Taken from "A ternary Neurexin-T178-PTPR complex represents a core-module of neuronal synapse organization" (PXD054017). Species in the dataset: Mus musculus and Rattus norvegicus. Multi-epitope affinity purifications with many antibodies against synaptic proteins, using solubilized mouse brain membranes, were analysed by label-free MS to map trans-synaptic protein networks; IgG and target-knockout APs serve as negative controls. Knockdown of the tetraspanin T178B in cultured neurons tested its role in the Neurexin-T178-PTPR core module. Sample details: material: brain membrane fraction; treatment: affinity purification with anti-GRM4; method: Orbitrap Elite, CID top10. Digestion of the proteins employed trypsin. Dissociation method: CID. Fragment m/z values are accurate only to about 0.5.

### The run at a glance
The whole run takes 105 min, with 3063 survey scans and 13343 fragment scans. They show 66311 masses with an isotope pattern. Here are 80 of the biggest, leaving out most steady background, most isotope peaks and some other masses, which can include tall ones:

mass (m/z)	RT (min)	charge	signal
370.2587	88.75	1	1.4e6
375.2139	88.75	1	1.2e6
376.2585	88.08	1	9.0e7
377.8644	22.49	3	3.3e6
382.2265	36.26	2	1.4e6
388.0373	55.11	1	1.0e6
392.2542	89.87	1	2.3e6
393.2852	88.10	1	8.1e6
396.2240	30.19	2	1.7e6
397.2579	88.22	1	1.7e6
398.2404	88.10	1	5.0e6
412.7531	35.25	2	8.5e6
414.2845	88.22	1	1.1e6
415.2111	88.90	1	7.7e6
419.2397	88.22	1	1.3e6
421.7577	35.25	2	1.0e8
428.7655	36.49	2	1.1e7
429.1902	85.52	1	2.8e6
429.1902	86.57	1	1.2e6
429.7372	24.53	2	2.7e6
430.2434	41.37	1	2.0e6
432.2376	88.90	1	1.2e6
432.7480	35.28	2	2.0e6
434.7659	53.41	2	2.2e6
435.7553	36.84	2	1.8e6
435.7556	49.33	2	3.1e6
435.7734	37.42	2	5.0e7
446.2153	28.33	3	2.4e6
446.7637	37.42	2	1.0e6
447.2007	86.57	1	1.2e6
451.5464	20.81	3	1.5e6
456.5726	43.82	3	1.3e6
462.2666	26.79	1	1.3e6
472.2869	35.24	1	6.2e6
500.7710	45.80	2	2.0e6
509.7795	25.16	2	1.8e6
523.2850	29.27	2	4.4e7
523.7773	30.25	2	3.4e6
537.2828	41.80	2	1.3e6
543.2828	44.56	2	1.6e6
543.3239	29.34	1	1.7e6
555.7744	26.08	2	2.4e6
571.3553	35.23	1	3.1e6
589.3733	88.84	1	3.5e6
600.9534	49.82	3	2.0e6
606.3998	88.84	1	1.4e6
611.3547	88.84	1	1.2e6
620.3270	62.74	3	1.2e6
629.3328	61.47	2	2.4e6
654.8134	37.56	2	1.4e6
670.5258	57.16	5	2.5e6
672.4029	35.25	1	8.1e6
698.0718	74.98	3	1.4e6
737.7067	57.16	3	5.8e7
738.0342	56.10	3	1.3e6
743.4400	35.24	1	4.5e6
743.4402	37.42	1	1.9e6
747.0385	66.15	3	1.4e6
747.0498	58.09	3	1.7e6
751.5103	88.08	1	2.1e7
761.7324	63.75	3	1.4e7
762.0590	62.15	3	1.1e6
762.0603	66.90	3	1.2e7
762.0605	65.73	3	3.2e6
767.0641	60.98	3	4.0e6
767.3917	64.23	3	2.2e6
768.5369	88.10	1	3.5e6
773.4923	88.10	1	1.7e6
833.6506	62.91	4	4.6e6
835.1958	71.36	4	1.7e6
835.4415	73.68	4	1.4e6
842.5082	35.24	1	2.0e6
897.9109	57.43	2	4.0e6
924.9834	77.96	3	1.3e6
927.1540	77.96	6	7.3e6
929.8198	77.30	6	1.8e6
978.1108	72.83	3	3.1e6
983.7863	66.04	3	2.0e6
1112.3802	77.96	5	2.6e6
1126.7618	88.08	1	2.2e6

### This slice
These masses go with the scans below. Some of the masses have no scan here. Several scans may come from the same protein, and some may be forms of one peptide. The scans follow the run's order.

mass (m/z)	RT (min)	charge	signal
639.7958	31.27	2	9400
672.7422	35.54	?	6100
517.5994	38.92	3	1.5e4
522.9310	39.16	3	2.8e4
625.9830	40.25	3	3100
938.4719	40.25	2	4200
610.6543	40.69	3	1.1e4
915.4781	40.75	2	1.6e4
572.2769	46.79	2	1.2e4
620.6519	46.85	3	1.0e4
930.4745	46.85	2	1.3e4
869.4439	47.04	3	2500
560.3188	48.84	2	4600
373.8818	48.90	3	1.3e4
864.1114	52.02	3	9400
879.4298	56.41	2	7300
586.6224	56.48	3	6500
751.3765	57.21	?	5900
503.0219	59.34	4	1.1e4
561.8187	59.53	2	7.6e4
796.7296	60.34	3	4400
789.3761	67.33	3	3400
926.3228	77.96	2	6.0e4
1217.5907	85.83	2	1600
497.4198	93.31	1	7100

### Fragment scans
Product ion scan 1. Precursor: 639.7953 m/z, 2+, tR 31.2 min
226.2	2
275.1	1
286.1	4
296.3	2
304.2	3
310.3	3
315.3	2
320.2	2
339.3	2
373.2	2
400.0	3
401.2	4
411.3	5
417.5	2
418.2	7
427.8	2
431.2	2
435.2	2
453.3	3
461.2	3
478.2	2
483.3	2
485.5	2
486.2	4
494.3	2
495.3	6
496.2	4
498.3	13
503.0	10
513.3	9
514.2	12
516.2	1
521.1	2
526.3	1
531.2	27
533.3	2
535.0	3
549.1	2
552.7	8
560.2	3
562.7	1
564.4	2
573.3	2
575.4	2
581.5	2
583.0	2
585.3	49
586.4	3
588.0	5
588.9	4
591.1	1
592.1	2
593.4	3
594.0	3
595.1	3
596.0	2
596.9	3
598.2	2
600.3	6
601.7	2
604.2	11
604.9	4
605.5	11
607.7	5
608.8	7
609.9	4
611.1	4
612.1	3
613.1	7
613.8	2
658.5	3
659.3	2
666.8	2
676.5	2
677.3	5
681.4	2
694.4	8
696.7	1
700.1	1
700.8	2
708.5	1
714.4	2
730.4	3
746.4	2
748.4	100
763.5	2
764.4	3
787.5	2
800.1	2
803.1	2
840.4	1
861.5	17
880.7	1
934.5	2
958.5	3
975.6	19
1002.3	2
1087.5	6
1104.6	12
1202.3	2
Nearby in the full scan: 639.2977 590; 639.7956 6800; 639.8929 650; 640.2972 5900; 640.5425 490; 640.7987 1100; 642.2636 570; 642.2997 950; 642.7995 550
Best match: SSENLYSSTYK (99%)
From: Ig-like domain-containing protein (ENSRNOG00000070662, A0A8I5ZSR7, Rattus norvegicus)
Marked peaks: 286.1 b3-H2O, 304.2 b3, 310.3 y2, 401.2 b4-NH3, 411.3 y3, 418.2 b4, 498.3 y4, 513.3 b5-H2O, 514.2 b5-NH3, 531.2 b5, 585.3 y5, 586.4 y5 M+1, 677.3 b6-NH3, 694.4 b6, 730.4 y6-H2O, 748.4 y6, 764.4 b7-NH3, 861.5 y7, 958.5 y8-NH3, 975.6 y8, 1087.5 y9-NH3, 1104.6 y9

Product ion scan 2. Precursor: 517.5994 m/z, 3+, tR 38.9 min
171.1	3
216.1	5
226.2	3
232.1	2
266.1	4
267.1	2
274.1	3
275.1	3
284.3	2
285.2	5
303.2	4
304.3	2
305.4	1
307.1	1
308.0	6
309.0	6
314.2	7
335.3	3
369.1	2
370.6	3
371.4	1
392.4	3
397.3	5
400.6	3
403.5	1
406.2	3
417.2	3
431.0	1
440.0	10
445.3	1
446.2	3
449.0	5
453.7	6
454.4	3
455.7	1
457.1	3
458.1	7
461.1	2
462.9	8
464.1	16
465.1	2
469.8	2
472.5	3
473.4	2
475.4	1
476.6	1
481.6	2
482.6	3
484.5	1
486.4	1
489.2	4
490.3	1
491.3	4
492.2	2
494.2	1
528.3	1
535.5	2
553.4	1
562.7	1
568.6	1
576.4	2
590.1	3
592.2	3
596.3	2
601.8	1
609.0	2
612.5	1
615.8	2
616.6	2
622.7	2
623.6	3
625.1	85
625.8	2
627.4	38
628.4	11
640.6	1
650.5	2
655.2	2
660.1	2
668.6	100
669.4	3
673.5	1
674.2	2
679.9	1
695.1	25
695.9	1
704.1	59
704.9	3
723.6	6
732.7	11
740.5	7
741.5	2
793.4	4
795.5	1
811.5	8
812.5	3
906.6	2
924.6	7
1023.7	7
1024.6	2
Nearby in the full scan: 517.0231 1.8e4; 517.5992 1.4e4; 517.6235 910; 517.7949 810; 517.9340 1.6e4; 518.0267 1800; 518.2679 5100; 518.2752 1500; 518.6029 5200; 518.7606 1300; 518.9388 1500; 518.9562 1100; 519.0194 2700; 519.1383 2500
Best match: SGASPKPWIYETSK (99%)
From: Ig-like domain-containing protein (A0ABK0LQJ7, Rattus norvegicus)
Marked peaks: 285.2 b4-H2O, 303.2 b4, 335.3 y3, 406.2 b8²⁺, 462.9 b9²⁺, 464.1 y7²⁺ or y4, 609.0 b11²⁺, 625.1 y10²⁺, 627.4 y5, 628.4 y5 M+1, 668.6 y11²⁺, 695.1 y12-H2O²⁺, 704.1 y12²⁺, 732.7 y13²⁺, 740.5 y6, 741.5 y6 M+1, 811.5 b8, 812.5 b8 M+1, 924.6 b9, 1023.7 y8, 1024.6 y8 M+1

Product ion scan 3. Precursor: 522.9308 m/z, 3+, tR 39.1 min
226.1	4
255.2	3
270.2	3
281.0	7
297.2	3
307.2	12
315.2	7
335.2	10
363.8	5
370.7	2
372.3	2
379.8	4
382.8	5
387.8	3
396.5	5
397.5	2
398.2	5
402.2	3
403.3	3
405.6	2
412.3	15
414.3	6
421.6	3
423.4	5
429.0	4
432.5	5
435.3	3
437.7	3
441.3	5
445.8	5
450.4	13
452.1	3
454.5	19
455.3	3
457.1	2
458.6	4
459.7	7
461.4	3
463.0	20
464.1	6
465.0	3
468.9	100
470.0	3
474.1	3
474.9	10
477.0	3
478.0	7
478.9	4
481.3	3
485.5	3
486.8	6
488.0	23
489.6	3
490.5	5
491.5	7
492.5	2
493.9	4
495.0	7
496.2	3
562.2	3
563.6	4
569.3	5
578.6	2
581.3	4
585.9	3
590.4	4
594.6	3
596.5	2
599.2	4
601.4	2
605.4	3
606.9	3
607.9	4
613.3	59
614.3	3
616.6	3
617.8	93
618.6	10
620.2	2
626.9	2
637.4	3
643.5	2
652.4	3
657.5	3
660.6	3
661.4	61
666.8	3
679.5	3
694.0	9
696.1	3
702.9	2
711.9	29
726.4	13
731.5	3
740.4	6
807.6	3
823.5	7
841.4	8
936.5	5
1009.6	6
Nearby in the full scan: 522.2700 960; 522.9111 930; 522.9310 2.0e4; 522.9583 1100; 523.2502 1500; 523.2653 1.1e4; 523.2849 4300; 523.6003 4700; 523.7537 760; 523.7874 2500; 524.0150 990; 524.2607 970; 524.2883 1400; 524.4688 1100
Best match: SGTSPKPWIYDTSK (99%)
From: a variant or close relative of Ig-like domain-containing protein (A0ABK0LQJ7, Rattus norvegicus)
Marked peaks: 307.2 y5²⁺, 335.2 y3, 450.4 y4, 468.9 b9-H2O²⁺, 474.9 y12³⁺, 613.3 y5, 614.3 y5 M+1, 617.8 y10²⁺, 661.4 y11²⁺, 711.9 y12²⁺, 726.4 y6, 841.4 b8

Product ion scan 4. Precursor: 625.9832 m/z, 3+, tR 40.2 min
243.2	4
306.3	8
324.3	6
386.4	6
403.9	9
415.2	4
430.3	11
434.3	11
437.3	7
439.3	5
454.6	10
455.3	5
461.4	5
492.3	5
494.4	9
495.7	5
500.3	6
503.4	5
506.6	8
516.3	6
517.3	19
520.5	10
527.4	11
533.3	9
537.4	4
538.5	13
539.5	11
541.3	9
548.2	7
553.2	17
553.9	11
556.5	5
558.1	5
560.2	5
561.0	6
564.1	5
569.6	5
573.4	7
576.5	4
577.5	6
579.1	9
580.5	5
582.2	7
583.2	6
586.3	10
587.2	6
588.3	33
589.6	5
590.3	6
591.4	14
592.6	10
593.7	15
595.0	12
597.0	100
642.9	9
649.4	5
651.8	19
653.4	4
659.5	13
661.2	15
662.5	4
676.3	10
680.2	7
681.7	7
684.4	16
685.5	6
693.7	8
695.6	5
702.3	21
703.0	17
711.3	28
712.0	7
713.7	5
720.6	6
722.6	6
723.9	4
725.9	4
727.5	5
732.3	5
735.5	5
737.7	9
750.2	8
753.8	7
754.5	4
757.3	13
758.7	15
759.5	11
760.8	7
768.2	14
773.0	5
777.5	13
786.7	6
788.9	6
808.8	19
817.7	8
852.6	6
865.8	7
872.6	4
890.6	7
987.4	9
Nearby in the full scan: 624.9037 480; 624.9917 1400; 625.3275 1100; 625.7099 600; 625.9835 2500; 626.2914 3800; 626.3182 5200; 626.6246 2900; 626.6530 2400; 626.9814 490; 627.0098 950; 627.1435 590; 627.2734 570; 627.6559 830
Best match: EIVLTQSPTTM(ox)AASPGEK (99%)
From: Ig-like domain-containing protein (A0ABK0LQJ7, Rattus norvegicus)
Marked peaks: 243.2 b2, 324.3 b3-H2O, 403.9 y8²⁺, 430.3 y4, 437.3 b4-H2O, 455.3 b4, 500.3 y5-NH3, 517.3 y5, 553.2 y11²⁺, 556.5 b5, 588.3 y6, 597.0 y12²⁺, 659.5 y7, 661.2 y13²⁺, 684.4 b6, 685.5 b6 M+1, 711.3 y14²⁺, 768.2 y15²⁺

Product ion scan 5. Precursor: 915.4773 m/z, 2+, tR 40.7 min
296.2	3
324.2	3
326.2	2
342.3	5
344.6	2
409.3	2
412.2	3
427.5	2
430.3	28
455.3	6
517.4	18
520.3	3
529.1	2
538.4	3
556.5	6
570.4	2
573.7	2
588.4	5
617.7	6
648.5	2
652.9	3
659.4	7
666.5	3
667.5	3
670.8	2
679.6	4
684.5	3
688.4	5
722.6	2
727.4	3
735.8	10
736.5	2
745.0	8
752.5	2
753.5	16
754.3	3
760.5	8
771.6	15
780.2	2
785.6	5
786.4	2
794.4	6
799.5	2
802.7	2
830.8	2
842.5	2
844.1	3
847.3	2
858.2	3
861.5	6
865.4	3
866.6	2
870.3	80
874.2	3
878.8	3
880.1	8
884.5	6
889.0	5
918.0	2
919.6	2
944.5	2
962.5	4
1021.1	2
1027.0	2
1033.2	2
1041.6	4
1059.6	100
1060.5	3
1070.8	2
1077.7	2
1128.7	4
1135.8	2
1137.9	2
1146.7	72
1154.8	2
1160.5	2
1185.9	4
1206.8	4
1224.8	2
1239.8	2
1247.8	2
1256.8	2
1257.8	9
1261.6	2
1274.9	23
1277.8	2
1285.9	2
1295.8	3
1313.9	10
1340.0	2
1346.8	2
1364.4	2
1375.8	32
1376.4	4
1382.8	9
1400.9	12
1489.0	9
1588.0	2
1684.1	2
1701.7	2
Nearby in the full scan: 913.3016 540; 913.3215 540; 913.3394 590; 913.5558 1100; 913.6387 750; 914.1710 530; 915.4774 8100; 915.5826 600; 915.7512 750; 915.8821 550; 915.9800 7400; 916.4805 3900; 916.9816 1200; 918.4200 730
Best match: EIVLTQSPTTTAASPGEK (99%)
From: Ig-like domain-containing protein (ENSRNOG00000070183, A0A8I6A0D4, Rattus norvegicus)
Marked peaks: 342.3 b3, 427.5 a4, 430.3 y4, 455.3 b4, 517.4 y5, 538.4 b5-H2O, 556.5 b5, 588.4 y6, 659.4 y7, 666.5 b6-H2O, 684.5 b6, 688.4 y14²⁺, 745.0 y15²⁺, 753.5 b7-H2O, 760.5 y8, 771.6 b7, 861.5 y9, 962.5 y10, 1041.6 y11-H2O, 1059.6 y11, 1060.5 y11 M+1, 1070.8 b10, 1128.7 y12-H2O, 1146.7 y12, 1154.8 b11-NH3, 1224.8 b12-H2O, 1257.8 y13-NH3, 1274.9 y13, 1285.9 a13, 1295.8 b13-H2O, 1313.9 b13, 1375.8 y14, 1382.8 b14-H2O, 1400.9 b14, 1489.0 y15, 1588.0 y16

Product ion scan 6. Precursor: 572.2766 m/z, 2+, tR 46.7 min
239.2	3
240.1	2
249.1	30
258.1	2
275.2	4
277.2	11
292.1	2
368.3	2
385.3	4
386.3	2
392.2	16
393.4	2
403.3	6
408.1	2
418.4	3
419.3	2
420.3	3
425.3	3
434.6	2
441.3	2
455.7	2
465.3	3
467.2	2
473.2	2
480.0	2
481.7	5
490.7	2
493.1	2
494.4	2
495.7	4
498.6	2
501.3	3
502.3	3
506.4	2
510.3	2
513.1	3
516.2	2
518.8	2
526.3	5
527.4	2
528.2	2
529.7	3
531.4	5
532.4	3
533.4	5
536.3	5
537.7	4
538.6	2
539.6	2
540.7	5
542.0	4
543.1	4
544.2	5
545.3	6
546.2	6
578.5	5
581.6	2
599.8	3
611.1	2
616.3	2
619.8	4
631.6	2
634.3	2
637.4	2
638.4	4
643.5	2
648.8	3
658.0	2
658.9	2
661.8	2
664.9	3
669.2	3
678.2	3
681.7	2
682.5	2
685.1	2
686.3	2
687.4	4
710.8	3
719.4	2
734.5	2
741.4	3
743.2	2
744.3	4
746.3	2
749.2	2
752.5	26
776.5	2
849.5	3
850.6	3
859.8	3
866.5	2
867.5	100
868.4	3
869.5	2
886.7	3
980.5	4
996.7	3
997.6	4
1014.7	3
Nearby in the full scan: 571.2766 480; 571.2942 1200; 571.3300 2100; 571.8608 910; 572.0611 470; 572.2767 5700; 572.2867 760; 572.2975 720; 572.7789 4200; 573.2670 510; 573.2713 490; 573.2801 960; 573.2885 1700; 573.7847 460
Best match: YLN(deam)WYQQK (99%)
From: a variant or close relative of If kappa light chain (Igkc, A2NHM3, Mus musculus)
Marked peaks: 249.1 a2, 275.2 y2, 277.2 b2, 392.2 b3, 403.3 y3, 741.4 b5, 752.5 y5, 867.5 y6, 868.4 y6 M+1

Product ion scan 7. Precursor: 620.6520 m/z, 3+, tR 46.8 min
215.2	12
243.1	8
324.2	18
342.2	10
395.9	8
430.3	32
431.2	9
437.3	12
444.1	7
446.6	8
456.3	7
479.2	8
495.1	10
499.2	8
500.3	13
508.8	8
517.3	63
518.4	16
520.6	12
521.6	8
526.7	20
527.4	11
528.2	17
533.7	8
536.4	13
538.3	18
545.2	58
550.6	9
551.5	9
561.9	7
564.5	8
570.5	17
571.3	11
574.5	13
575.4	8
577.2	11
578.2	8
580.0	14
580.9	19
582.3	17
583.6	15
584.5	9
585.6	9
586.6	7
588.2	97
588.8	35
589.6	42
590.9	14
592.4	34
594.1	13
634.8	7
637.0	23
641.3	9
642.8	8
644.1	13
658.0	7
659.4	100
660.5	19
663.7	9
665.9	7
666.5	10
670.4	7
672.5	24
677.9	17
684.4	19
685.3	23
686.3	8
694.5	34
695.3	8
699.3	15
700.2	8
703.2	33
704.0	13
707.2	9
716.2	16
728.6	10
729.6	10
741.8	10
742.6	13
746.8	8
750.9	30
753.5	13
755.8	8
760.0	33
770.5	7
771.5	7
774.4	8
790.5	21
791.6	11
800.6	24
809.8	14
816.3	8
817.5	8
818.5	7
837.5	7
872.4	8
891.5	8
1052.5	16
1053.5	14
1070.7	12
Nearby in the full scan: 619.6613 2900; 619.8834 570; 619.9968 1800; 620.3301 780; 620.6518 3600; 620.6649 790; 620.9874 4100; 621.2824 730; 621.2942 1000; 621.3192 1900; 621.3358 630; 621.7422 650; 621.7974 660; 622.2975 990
Relative to scan 4, this peptide measures about 15.99 Da lighter. Recurring here: that scan's b2, b6, y4, y5 and y7. Moved by the same mass, divided by the ion's charge: that scan's y8²⁺ to 395.9, y11²⁺ to 545.2, y12²⁺ to 588.8, y14²⁺ to 703.2, y15²⁺ to 760.0.
Best match: EIVLTQSPTTMAASPGEK (99%)
From: Ig-like domain-containing protein (A0ABK0LQJ7, Rattus norvegicus)
Marked peaks: 215.2 a2, 243.1 b2, 324.2 b3-H2O, 342.2 b3, 395.9 y8²⁺, 430.3 y4, 431.2 y4 M+1, 437.3 b4-H2O or y9-H2O²⁺, 499.2 y5-H2O, 500.3 y5-NH3, 517.3 y5, 518.4 y5 M+1, 545.2 y11²⁺, 588.8 y12²⁺, 592.4 b11-H2O²⁺, 637.0 b12²⁺, 641.3 y7-H2O, 659.4 y7, 660.5 y7 M+1, 672.5 b13²⁺, 684.4 b6, 694.5 y14-H2O²⁺, 703.2 y14²⁺, 716.2 b14²⁺, 753.5 b7-H2O, 760.0 y15²⁺, 771.5 b7, 790.5 y8, 791.6 y8 M+1, 891.5 y9, 1070.7 b10

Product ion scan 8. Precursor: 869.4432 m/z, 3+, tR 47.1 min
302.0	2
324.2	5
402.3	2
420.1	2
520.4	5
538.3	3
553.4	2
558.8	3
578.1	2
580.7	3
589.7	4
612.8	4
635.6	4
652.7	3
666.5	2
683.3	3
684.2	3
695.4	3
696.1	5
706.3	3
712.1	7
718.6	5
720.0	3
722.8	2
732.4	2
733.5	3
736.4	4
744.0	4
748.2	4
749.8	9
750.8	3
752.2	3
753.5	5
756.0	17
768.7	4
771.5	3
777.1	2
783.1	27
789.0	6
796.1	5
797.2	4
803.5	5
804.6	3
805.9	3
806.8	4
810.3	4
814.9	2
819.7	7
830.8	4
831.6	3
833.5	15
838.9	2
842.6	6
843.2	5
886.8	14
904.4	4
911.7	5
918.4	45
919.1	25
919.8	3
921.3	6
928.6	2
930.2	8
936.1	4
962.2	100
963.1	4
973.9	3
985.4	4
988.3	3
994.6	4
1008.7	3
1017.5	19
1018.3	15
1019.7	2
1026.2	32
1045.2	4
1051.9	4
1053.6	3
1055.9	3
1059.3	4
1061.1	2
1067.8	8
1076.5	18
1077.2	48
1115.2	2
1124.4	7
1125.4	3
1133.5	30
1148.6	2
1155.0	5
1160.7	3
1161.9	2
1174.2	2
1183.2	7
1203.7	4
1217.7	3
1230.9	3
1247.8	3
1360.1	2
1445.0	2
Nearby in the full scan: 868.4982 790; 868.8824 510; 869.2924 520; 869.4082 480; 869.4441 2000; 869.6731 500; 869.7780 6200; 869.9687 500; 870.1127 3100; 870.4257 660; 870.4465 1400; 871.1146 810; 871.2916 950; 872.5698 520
Compared with scan 4, this peptide measures about 730.38 Da heavier. Moved by the same mass, divided by the ion's charge: scan 4's y4 to 1160.7 (y10 here), y11²⁺ to 918.4 (y17²⁺ here), y12²⁺ to 962.2 (y18²⁺ here), y13²⁺ to 1026.2 (y19²⁺ here), y14²⁺ to 1076.5 (y20²⁺ here).
Best match: EIVLTQSPTTM(ox)AASPGEKVTITC(cam)R (65%); alternatively EIVLTQSPTTM(ox)AASPGEKVTLTC(cam)R (20%)
The sequence fits with Ile and with Leu.
From: Ig-like domain-containing protein (A0ABK0LQJ7, Rattus norvegicus)
Marked peaks for the leading candidate: 324.2 b3-H2O, 538.3 b5-H2O, 695.4 y13²⁺, 756.0 y21³⁺, 771.5 b7, 783.1 y22-H2O³⁺ or y22-NH3³⁺, 918.4 y17²⁺, 962.2 y18²⁺, 1026.2 y19²⁺, 1076.5 y20²⁺, 1133.5 y21²⁺, 1160.7 y10, 1161.9 y10 M+1, 1217.7 b11

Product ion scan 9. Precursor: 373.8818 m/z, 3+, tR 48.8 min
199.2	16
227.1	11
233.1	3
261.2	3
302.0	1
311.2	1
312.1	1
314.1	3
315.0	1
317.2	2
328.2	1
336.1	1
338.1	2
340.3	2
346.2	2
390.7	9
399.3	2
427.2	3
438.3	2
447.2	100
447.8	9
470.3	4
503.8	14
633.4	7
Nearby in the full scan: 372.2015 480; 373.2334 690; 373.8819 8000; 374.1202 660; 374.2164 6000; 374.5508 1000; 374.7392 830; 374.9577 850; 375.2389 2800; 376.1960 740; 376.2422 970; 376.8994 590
Best match: LLIFYASHR (99%)
From: Ig-like domain-containing protein (ENSRNOG00000070662, A0A8I5ZSR7, Rattus norvegicus)
Marked peaks: 199.2 a2, 227.1 b2, 390.7 y6²⁺, 399.3 y3, 447.2 y7²⁺, 470.3 y4, 503.8 y8²⁺, 633.4 y5

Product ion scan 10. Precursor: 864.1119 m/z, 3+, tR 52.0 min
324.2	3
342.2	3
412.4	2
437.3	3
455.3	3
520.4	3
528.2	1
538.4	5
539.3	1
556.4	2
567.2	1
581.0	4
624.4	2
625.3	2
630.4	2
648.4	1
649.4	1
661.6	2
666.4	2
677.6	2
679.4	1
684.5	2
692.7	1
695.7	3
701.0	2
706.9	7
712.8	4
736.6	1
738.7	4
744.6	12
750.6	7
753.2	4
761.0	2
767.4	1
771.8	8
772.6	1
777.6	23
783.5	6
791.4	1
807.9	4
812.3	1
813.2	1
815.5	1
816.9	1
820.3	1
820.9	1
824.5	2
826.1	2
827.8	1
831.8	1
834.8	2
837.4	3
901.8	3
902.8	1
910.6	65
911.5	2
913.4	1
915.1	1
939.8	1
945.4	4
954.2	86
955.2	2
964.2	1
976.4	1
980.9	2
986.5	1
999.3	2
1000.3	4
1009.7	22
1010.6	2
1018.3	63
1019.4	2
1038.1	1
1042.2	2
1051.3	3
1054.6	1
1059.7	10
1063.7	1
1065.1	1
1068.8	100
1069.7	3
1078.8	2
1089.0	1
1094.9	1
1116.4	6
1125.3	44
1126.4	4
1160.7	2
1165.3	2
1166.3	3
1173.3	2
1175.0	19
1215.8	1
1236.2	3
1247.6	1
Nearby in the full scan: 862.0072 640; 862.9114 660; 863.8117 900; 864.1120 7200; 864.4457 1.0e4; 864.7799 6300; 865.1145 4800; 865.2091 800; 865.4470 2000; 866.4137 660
Compared with scan 7, this peptide measures about 730.38 Da heavier. The peaks in common include that scan's b3 and b6. Moved by the same mass, divided by the ion's charge: that scan's y4 to 1160.7 (y10 here), y11²⁺ to 910.6 (y17²⁺ here), y12²⁺ to 954.2 (y18²⁺ here), y14²⁺ to 1068.8 (y20²⁺ here), y15²⁺ to 1125.3 (y21²⁺ here).
Best match: EIVLTQSPTTMAASPGEKVTITC(cam)R (65%); alternatively EIVLTQSPTTMAASPGEKVTLTC(cam)R (20%)
The sequence fits with Ile and with Leu.
From: Ig-like domain-containing protein (A0ABK0LQJ7, Rattus norvegicus)
Marked peaks for the leading candidate: 324.2 b3-H2O, 342.2 b3, 437.3 b4-H2O, 455.3 b4, 538.4 b5-H2O, 539.3 b5-H2O M+1, 556.4 b5, 624.4 y11²⁺, 666.4 b6-H2O, 684.5 b6, 744.6 y21-H2O³⁺, 777.6 y22-H2O³⁺, 910.6 y17²⁺, 954.2 y18²⁺, 1018.3 y19²⁺, 1059.7 y20-H2O²⁺, 1068.8 y20²⁺, 1125.3 y21²⁺, 1160.7 y10, 1175.0 y22²⁺

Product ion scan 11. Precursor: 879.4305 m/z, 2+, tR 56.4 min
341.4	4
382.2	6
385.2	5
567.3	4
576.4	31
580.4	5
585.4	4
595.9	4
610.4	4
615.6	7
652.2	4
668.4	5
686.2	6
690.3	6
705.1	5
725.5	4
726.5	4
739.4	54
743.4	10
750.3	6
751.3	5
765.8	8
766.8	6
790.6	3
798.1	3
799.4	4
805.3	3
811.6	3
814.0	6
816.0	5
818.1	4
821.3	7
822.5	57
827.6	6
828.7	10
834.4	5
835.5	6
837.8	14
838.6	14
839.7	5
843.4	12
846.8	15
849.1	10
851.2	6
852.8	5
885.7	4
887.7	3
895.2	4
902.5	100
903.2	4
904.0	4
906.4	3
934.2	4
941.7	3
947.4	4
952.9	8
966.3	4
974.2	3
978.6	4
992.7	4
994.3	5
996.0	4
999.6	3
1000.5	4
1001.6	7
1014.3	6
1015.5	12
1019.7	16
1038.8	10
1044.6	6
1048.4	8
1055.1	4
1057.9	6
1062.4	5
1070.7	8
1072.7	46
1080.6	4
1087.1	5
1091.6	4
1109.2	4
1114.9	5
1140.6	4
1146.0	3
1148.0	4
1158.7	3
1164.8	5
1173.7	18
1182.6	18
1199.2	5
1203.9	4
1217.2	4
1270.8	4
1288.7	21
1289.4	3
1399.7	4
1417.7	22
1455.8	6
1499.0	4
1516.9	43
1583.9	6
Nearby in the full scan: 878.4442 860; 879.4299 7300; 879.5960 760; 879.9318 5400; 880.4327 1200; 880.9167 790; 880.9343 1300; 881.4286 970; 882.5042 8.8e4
Best match: LQVEDTGIYYC(cam)LQR (99%)
From: Ig-like domain-containing protein (ENSRNOG00000064930, A0A8I6G8N8, Rattus norvegicus)
Marked peaks: 341.4 b3, 567.3 b5-H2O, 576.4 y4, 585.4 b5, 668.4 b6-H2O, 725.5 b7-H2O, 739.4 y5, 743.4 b7, 838.6 b8-H2O, 839.7 b8-H2O M+1, 902.5 y6, 1001.6 b9-H2O, 1015.5 y7, 1019.7 b9, 1072.7 y8, 1164.8 b10-H2O, 1173.7 y9, 1182.6 b10, 1270.8 y10-H2O, 1288.7 y10, 1399.7 y11-H2O, 1417.7 y11, 1455.8 b12, 1516.9 y12, 1583.9 b13

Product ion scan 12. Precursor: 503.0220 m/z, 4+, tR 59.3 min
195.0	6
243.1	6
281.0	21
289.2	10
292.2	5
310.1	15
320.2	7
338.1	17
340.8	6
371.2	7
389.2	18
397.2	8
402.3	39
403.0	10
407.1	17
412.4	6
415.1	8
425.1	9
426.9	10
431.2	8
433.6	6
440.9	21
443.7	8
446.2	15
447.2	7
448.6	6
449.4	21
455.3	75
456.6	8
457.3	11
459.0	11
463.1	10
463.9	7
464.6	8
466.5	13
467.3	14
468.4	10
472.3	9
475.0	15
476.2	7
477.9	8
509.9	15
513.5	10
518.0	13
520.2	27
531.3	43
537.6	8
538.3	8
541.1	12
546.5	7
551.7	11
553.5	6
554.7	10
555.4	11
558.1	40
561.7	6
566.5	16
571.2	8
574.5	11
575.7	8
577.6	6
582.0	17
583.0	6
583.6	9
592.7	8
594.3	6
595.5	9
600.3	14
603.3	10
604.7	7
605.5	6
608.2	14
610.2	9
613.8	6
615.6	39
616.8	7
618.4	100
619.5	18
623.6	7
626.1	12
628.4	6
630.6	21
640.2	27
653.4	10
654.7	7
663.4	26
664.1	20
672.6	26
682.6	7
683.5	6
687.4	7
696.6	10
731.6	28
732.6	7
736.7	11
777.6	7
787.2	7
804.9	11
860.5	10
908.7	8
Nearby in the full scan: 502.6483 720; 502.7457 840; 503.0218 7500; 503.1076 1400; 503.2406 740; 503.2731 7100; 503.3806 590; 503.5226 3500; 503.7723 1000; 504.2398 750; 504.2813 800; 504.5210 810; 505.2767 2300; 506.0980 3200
Best match: no reliable match

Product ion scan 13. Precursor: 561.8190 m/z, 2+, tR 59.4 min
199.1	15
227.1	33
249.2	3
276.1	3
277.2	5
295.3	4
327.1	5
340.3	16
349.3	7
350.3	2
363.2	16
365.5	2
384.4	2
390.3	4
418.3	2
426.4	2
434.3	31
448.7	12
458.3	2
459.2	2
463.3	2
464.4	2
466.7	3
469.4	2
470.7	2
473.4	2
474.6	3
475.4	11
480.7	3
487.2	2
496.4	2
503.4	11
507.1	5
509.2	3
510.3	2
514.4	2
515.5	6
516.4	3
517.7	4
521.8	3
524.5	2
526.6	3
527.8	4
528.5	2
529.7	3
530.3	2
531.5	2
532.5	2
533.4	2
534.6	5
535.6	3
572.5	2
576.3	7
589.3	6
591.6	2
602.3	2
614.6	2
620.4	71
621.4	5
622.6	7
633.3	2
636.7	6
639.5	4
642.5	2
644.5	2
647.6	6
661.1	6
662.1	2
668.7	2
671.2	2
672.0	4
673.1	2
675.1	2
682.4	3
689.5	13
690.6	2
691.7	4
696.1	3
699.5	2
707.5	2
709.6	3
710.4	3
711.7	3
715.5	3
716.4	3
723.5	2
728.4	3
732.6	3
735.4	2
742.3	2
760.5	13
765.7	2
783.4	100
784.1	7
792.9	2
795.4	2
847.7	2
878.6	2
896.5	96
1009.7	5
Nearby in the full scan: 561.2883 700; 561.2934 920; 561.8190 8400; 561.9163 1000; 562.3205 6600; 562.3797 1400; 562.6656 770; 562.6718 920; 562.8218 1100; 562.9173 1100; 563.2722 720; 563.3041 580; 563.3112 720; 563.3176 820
Best match: LLIYWASTR (99%)
From: a variant or close relative of If kappa light chain (Igkc, A2NHM3, Mus musculus)
Marked peaks: 199.1 a2, 227.1 b2, 276.1 y2, 340.3 b3, 363.2 y3, 434.3 y4, 448.7 y7²⁺, 475.4 a4, 503.4 b4, 620.4 y5, 621.4 y5 M+1, 689.5 b5, 690.6 b5 M+1, 760.5 b6, 783.4 y6, 896.5 y7, 1009.7 y8

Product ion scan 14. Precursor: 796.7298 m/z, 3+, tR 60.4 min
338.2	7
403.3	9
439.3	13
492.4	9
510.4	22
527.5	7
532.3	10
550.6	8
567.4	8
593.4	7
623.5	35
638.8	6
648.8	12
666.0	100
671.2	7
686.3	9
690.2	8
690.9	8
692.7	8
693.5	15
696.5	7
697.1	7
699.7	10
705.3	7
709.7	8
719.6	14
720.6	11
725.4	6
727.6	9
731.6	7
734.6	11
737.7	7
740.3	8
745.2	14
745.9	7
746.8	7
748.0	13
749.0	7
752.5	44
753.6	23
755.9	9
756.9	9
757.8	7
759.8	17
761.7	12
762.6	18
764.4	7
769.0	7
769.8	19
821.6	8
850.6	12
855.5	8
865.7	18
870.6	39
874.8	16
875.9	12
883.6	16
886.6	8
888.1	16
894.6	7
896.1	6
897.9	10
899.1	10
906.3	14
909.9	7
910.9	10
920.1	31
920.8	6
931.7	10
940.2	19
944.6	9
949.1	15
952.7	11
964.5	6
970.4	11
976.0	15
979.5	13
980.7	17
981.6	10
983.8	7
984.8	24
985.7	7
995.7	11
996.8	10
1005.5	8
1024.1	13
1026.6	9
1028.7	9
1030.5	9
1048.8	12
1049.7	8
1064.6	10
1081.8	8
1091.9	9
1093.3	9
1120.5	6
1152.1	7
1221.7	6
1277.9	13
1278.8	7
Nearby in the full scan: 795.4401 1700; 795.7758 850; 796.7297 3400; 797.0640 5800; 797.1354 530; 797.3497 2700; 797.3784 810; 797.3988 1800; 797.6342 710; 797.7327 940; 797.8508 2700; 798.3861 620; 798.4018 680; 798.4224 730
Best match: EYQEVM(ox)NSKLGLDIEIATYR (99%)
Marked peaks: 338.2 y2, 403.3 b3-H2O, 439.3 y3, 492.4 y4-H2O, 510.4 y4, 623.5 y5, 734.6 y6-H2O, 752.5 y6, 753.6 y6 M+1, 762.6 b13²⁺, 865.7 y7, 870.6 y15²⁺, 883.6 b15²⁺, 920.1 y16²⁺, 940.2 b16²⁺, 979.5 b8-H2O, 980.7 y8, 981.6 y8 M+1, 984.8 y17²⁺, 1048.8 y18²⁺, 1221.7 b10-NH3

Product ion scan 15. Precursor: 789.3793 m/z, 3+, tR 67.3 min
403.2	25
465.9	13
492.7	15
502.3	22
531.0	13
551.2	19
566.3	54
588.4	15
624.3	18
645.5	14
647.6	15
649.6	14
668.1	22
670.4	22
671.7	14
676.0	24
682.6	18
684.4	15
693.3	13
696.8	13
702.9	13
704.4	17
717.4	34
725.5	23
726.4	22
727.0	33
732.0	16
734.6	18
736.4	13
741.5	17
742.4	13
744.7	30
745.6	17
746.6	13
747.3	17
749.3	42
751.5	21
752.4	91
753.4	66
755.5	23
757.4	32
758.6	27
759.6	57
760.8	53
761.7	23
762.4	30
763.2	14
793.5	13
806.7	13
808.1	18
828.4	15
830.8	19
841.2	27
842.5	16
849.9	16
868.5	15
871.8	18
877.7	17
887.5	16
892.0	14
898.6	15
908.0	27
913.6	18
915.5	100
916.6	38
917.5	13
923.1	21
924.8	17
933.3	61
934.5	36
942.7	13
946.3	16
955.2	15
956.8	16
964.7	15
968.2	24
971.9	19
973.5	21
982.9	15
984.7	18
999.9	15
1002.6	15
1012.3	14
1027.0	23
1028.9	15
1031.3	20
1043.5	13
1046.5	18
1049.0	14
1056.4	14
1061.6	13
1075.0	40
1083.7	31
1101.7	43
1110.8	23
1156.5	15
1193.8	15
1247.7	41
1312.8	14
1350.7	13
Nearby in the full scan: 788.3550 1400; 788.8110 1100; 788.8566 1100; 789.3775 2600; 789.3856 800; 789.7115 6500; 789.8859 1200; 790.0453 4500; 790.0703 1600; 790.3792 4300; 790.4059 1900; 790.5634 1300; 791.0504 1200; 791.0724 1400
Best match: VTITC(cam)LASSSVSNMYWYQQK (99%)
From: Ig-like domain-containing protein (ENSRNOG00000070183, A0A8I6A0D4, Rattus norvegicus)
Marked peaks: 403.2 y3, 566.3 y4, 670.4 b6-H2O, 717.4 y11²⁺, 752.4 y5, 759.6 b7, 808.1 b15²⁺, 915.5 y6, 916.6 y6 M+1, 933.3 b9, 1027.0 y17²⁺, 1046.5 y7, 1083.7 y18²⁺, 1101.7 b19-H2O²⁺, 1110.8 b19²⁺, 1247.7 y9

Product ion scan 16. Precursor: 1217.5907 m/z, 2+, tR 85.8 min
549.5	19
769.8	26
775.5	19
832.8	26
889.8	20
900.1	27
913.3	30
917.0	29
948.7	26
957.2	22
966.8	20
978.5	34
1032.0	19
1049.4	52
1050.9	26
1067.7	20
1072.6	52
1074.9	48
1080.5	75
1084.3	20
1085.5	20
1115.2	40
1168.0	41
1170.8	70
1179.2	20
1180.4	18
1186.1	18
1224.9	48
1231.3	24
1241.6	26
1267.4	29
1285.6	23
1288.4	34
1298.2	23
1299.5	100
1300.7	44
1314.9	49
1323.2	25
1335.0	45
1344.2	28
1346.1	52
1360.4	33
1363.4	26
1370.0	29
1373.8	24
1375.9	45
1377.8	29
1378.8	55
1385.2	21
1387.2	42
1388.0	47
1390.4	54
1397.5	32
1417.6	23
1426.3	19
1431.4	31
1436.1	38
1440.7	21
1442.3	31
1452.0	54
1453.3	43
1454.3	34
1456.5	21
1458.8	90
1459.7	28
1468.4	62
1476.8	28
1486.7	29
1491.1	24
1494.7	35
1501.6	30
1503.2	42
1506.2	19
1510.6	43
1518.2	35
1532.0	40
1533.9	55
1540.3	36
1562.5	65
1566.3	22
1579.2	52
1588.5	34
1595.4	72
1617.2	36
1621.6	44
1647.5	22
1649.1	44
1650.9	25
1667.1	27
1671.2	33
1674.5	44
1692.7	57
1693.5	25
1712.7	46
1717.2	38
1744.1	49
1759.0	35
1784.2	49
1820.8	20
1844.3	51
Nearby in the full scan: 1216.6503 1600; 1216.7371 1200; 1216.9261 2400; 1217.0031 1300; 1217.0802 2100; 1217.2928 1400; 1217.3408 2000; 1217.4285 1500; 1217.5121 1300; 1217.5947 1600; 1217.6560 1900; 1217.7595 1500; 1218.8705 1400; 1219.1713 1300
Best match: unidentified

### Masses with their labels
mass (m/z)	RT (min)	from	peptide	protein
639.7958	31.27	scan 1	SSENLYSSTYK	Ig-like domain-containing protein (A0A8I5ZSR7)
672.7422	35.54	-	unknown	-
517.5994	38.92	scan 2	SGASPKPWIYETSK	Ig-like domain-containing protein (A0ABK0LQJ7)
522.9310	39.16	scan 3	SGTSPKPWIYDTSK	a variant or close relative of Ig-like domain-containing protein (A0ABK0LQJ7)
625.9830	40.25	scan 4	EIVLTQSPTTM(ox)AASPGEK	Ig-like domain-containing protein (A0ABK0LQJ7)
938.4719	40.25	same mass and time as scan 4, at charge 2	EIVLTQSPTTM(ox)AASPGEK	Ig-like domain-containing protein (A0ABK0LQJ7)
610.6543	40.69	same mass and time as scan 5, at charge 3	EIVLTQSPTTTAASPGEK	Ig-like domain-containing protein (A0A8I6A0D4)
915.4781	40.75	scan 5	EIVLTQSPTTTAASPGEK	Ig-like domain-containing protein (A0A8I6A0D4)
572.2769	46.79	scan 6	YLN(deam)WYQQK	a variant or close relative of Igkc
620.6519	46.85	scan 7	EIVLTQSPTTMAASPGEK	Ig-like domain-containing protein (A0ABK0LQJ7)
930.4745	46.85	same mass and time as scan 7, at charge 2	EIVLTQSPTTMAASPGEK	Ig-like domain-containing protein (A0ABK0LQJ7)
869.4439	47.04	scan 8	EIVLTQSPTTM(ox)AASPGEKVTITC(cam)R (I or L uncertain)	Ig-like domain-containing protein (A0ABK0LQJ7)
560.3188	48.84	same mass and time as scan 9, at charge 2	LLIFYASHR	Ig-like domain-containing protein (A0A8I5ZSR7)
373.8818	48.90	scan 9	LLIFYASHR	Ig-like domain-containing protein (A0A8I5ZSR7)
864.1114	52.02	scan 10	EIVLTQSPTTMAASPGEKVTITC(cam)R (I or L uncertain)	Ig-like domain-containing protein (A0ABK0LQJ7)
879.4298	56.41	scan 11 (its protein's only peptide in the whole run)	LQVEDTGIYYC(cam)LQR	Ig-like domain-containing protein (A0A8I6G8N8) (rests on one peptide)
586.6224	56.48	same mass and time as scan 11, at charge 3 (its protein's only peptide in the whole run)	LQVEDTGIYYC(cam)LQR	Ig-like domain-containing protein (A0A8I6G8N8) (rests on one peptide)
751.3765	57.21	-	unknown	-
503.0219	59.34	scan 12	unknown	-
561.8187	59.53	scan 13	LLIYWASTR	a variant or close relative of Igkc
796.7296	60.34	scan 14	EYQEVM(ox)NSKLGLDIEIATYR	-
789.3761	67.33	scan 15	VTITC(cam)LASSSVSNMYWYQQK	Ig-like domain-containing protein (A0A8I6A0D4)
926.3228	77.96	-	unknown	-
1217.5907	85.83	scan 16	unknown	-
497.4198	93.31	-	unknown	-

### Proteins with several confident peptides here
- Scans 1 and 9: 2 peptides of Ig-like domain-containing protein (ENSRNOG00000070662, A0A8I5ZSR7, Rattus norvegicus). These scans cover residues 45-55 and 72-80 of its 123 residues.
- Scans 2, 3, 4, 7, 8 and 10: 4 peptides of Ig-like domain-containing protein (A0ABK0LQJ7, Rattus norvegicus) or of its close relatives.
- Scans 5 and 15: 2 peptides of Ig-like domain-containing protein (ENSRNOG00000070183, A0A8I6A0D4, Rattus norvegicus). These scans cover residues 21-58 of its 117 residues.
- Scans 6 and 13: 2 peptides of If kappa light chain (Igkc, A2NHM3, Mus musculus) or of its close relatives.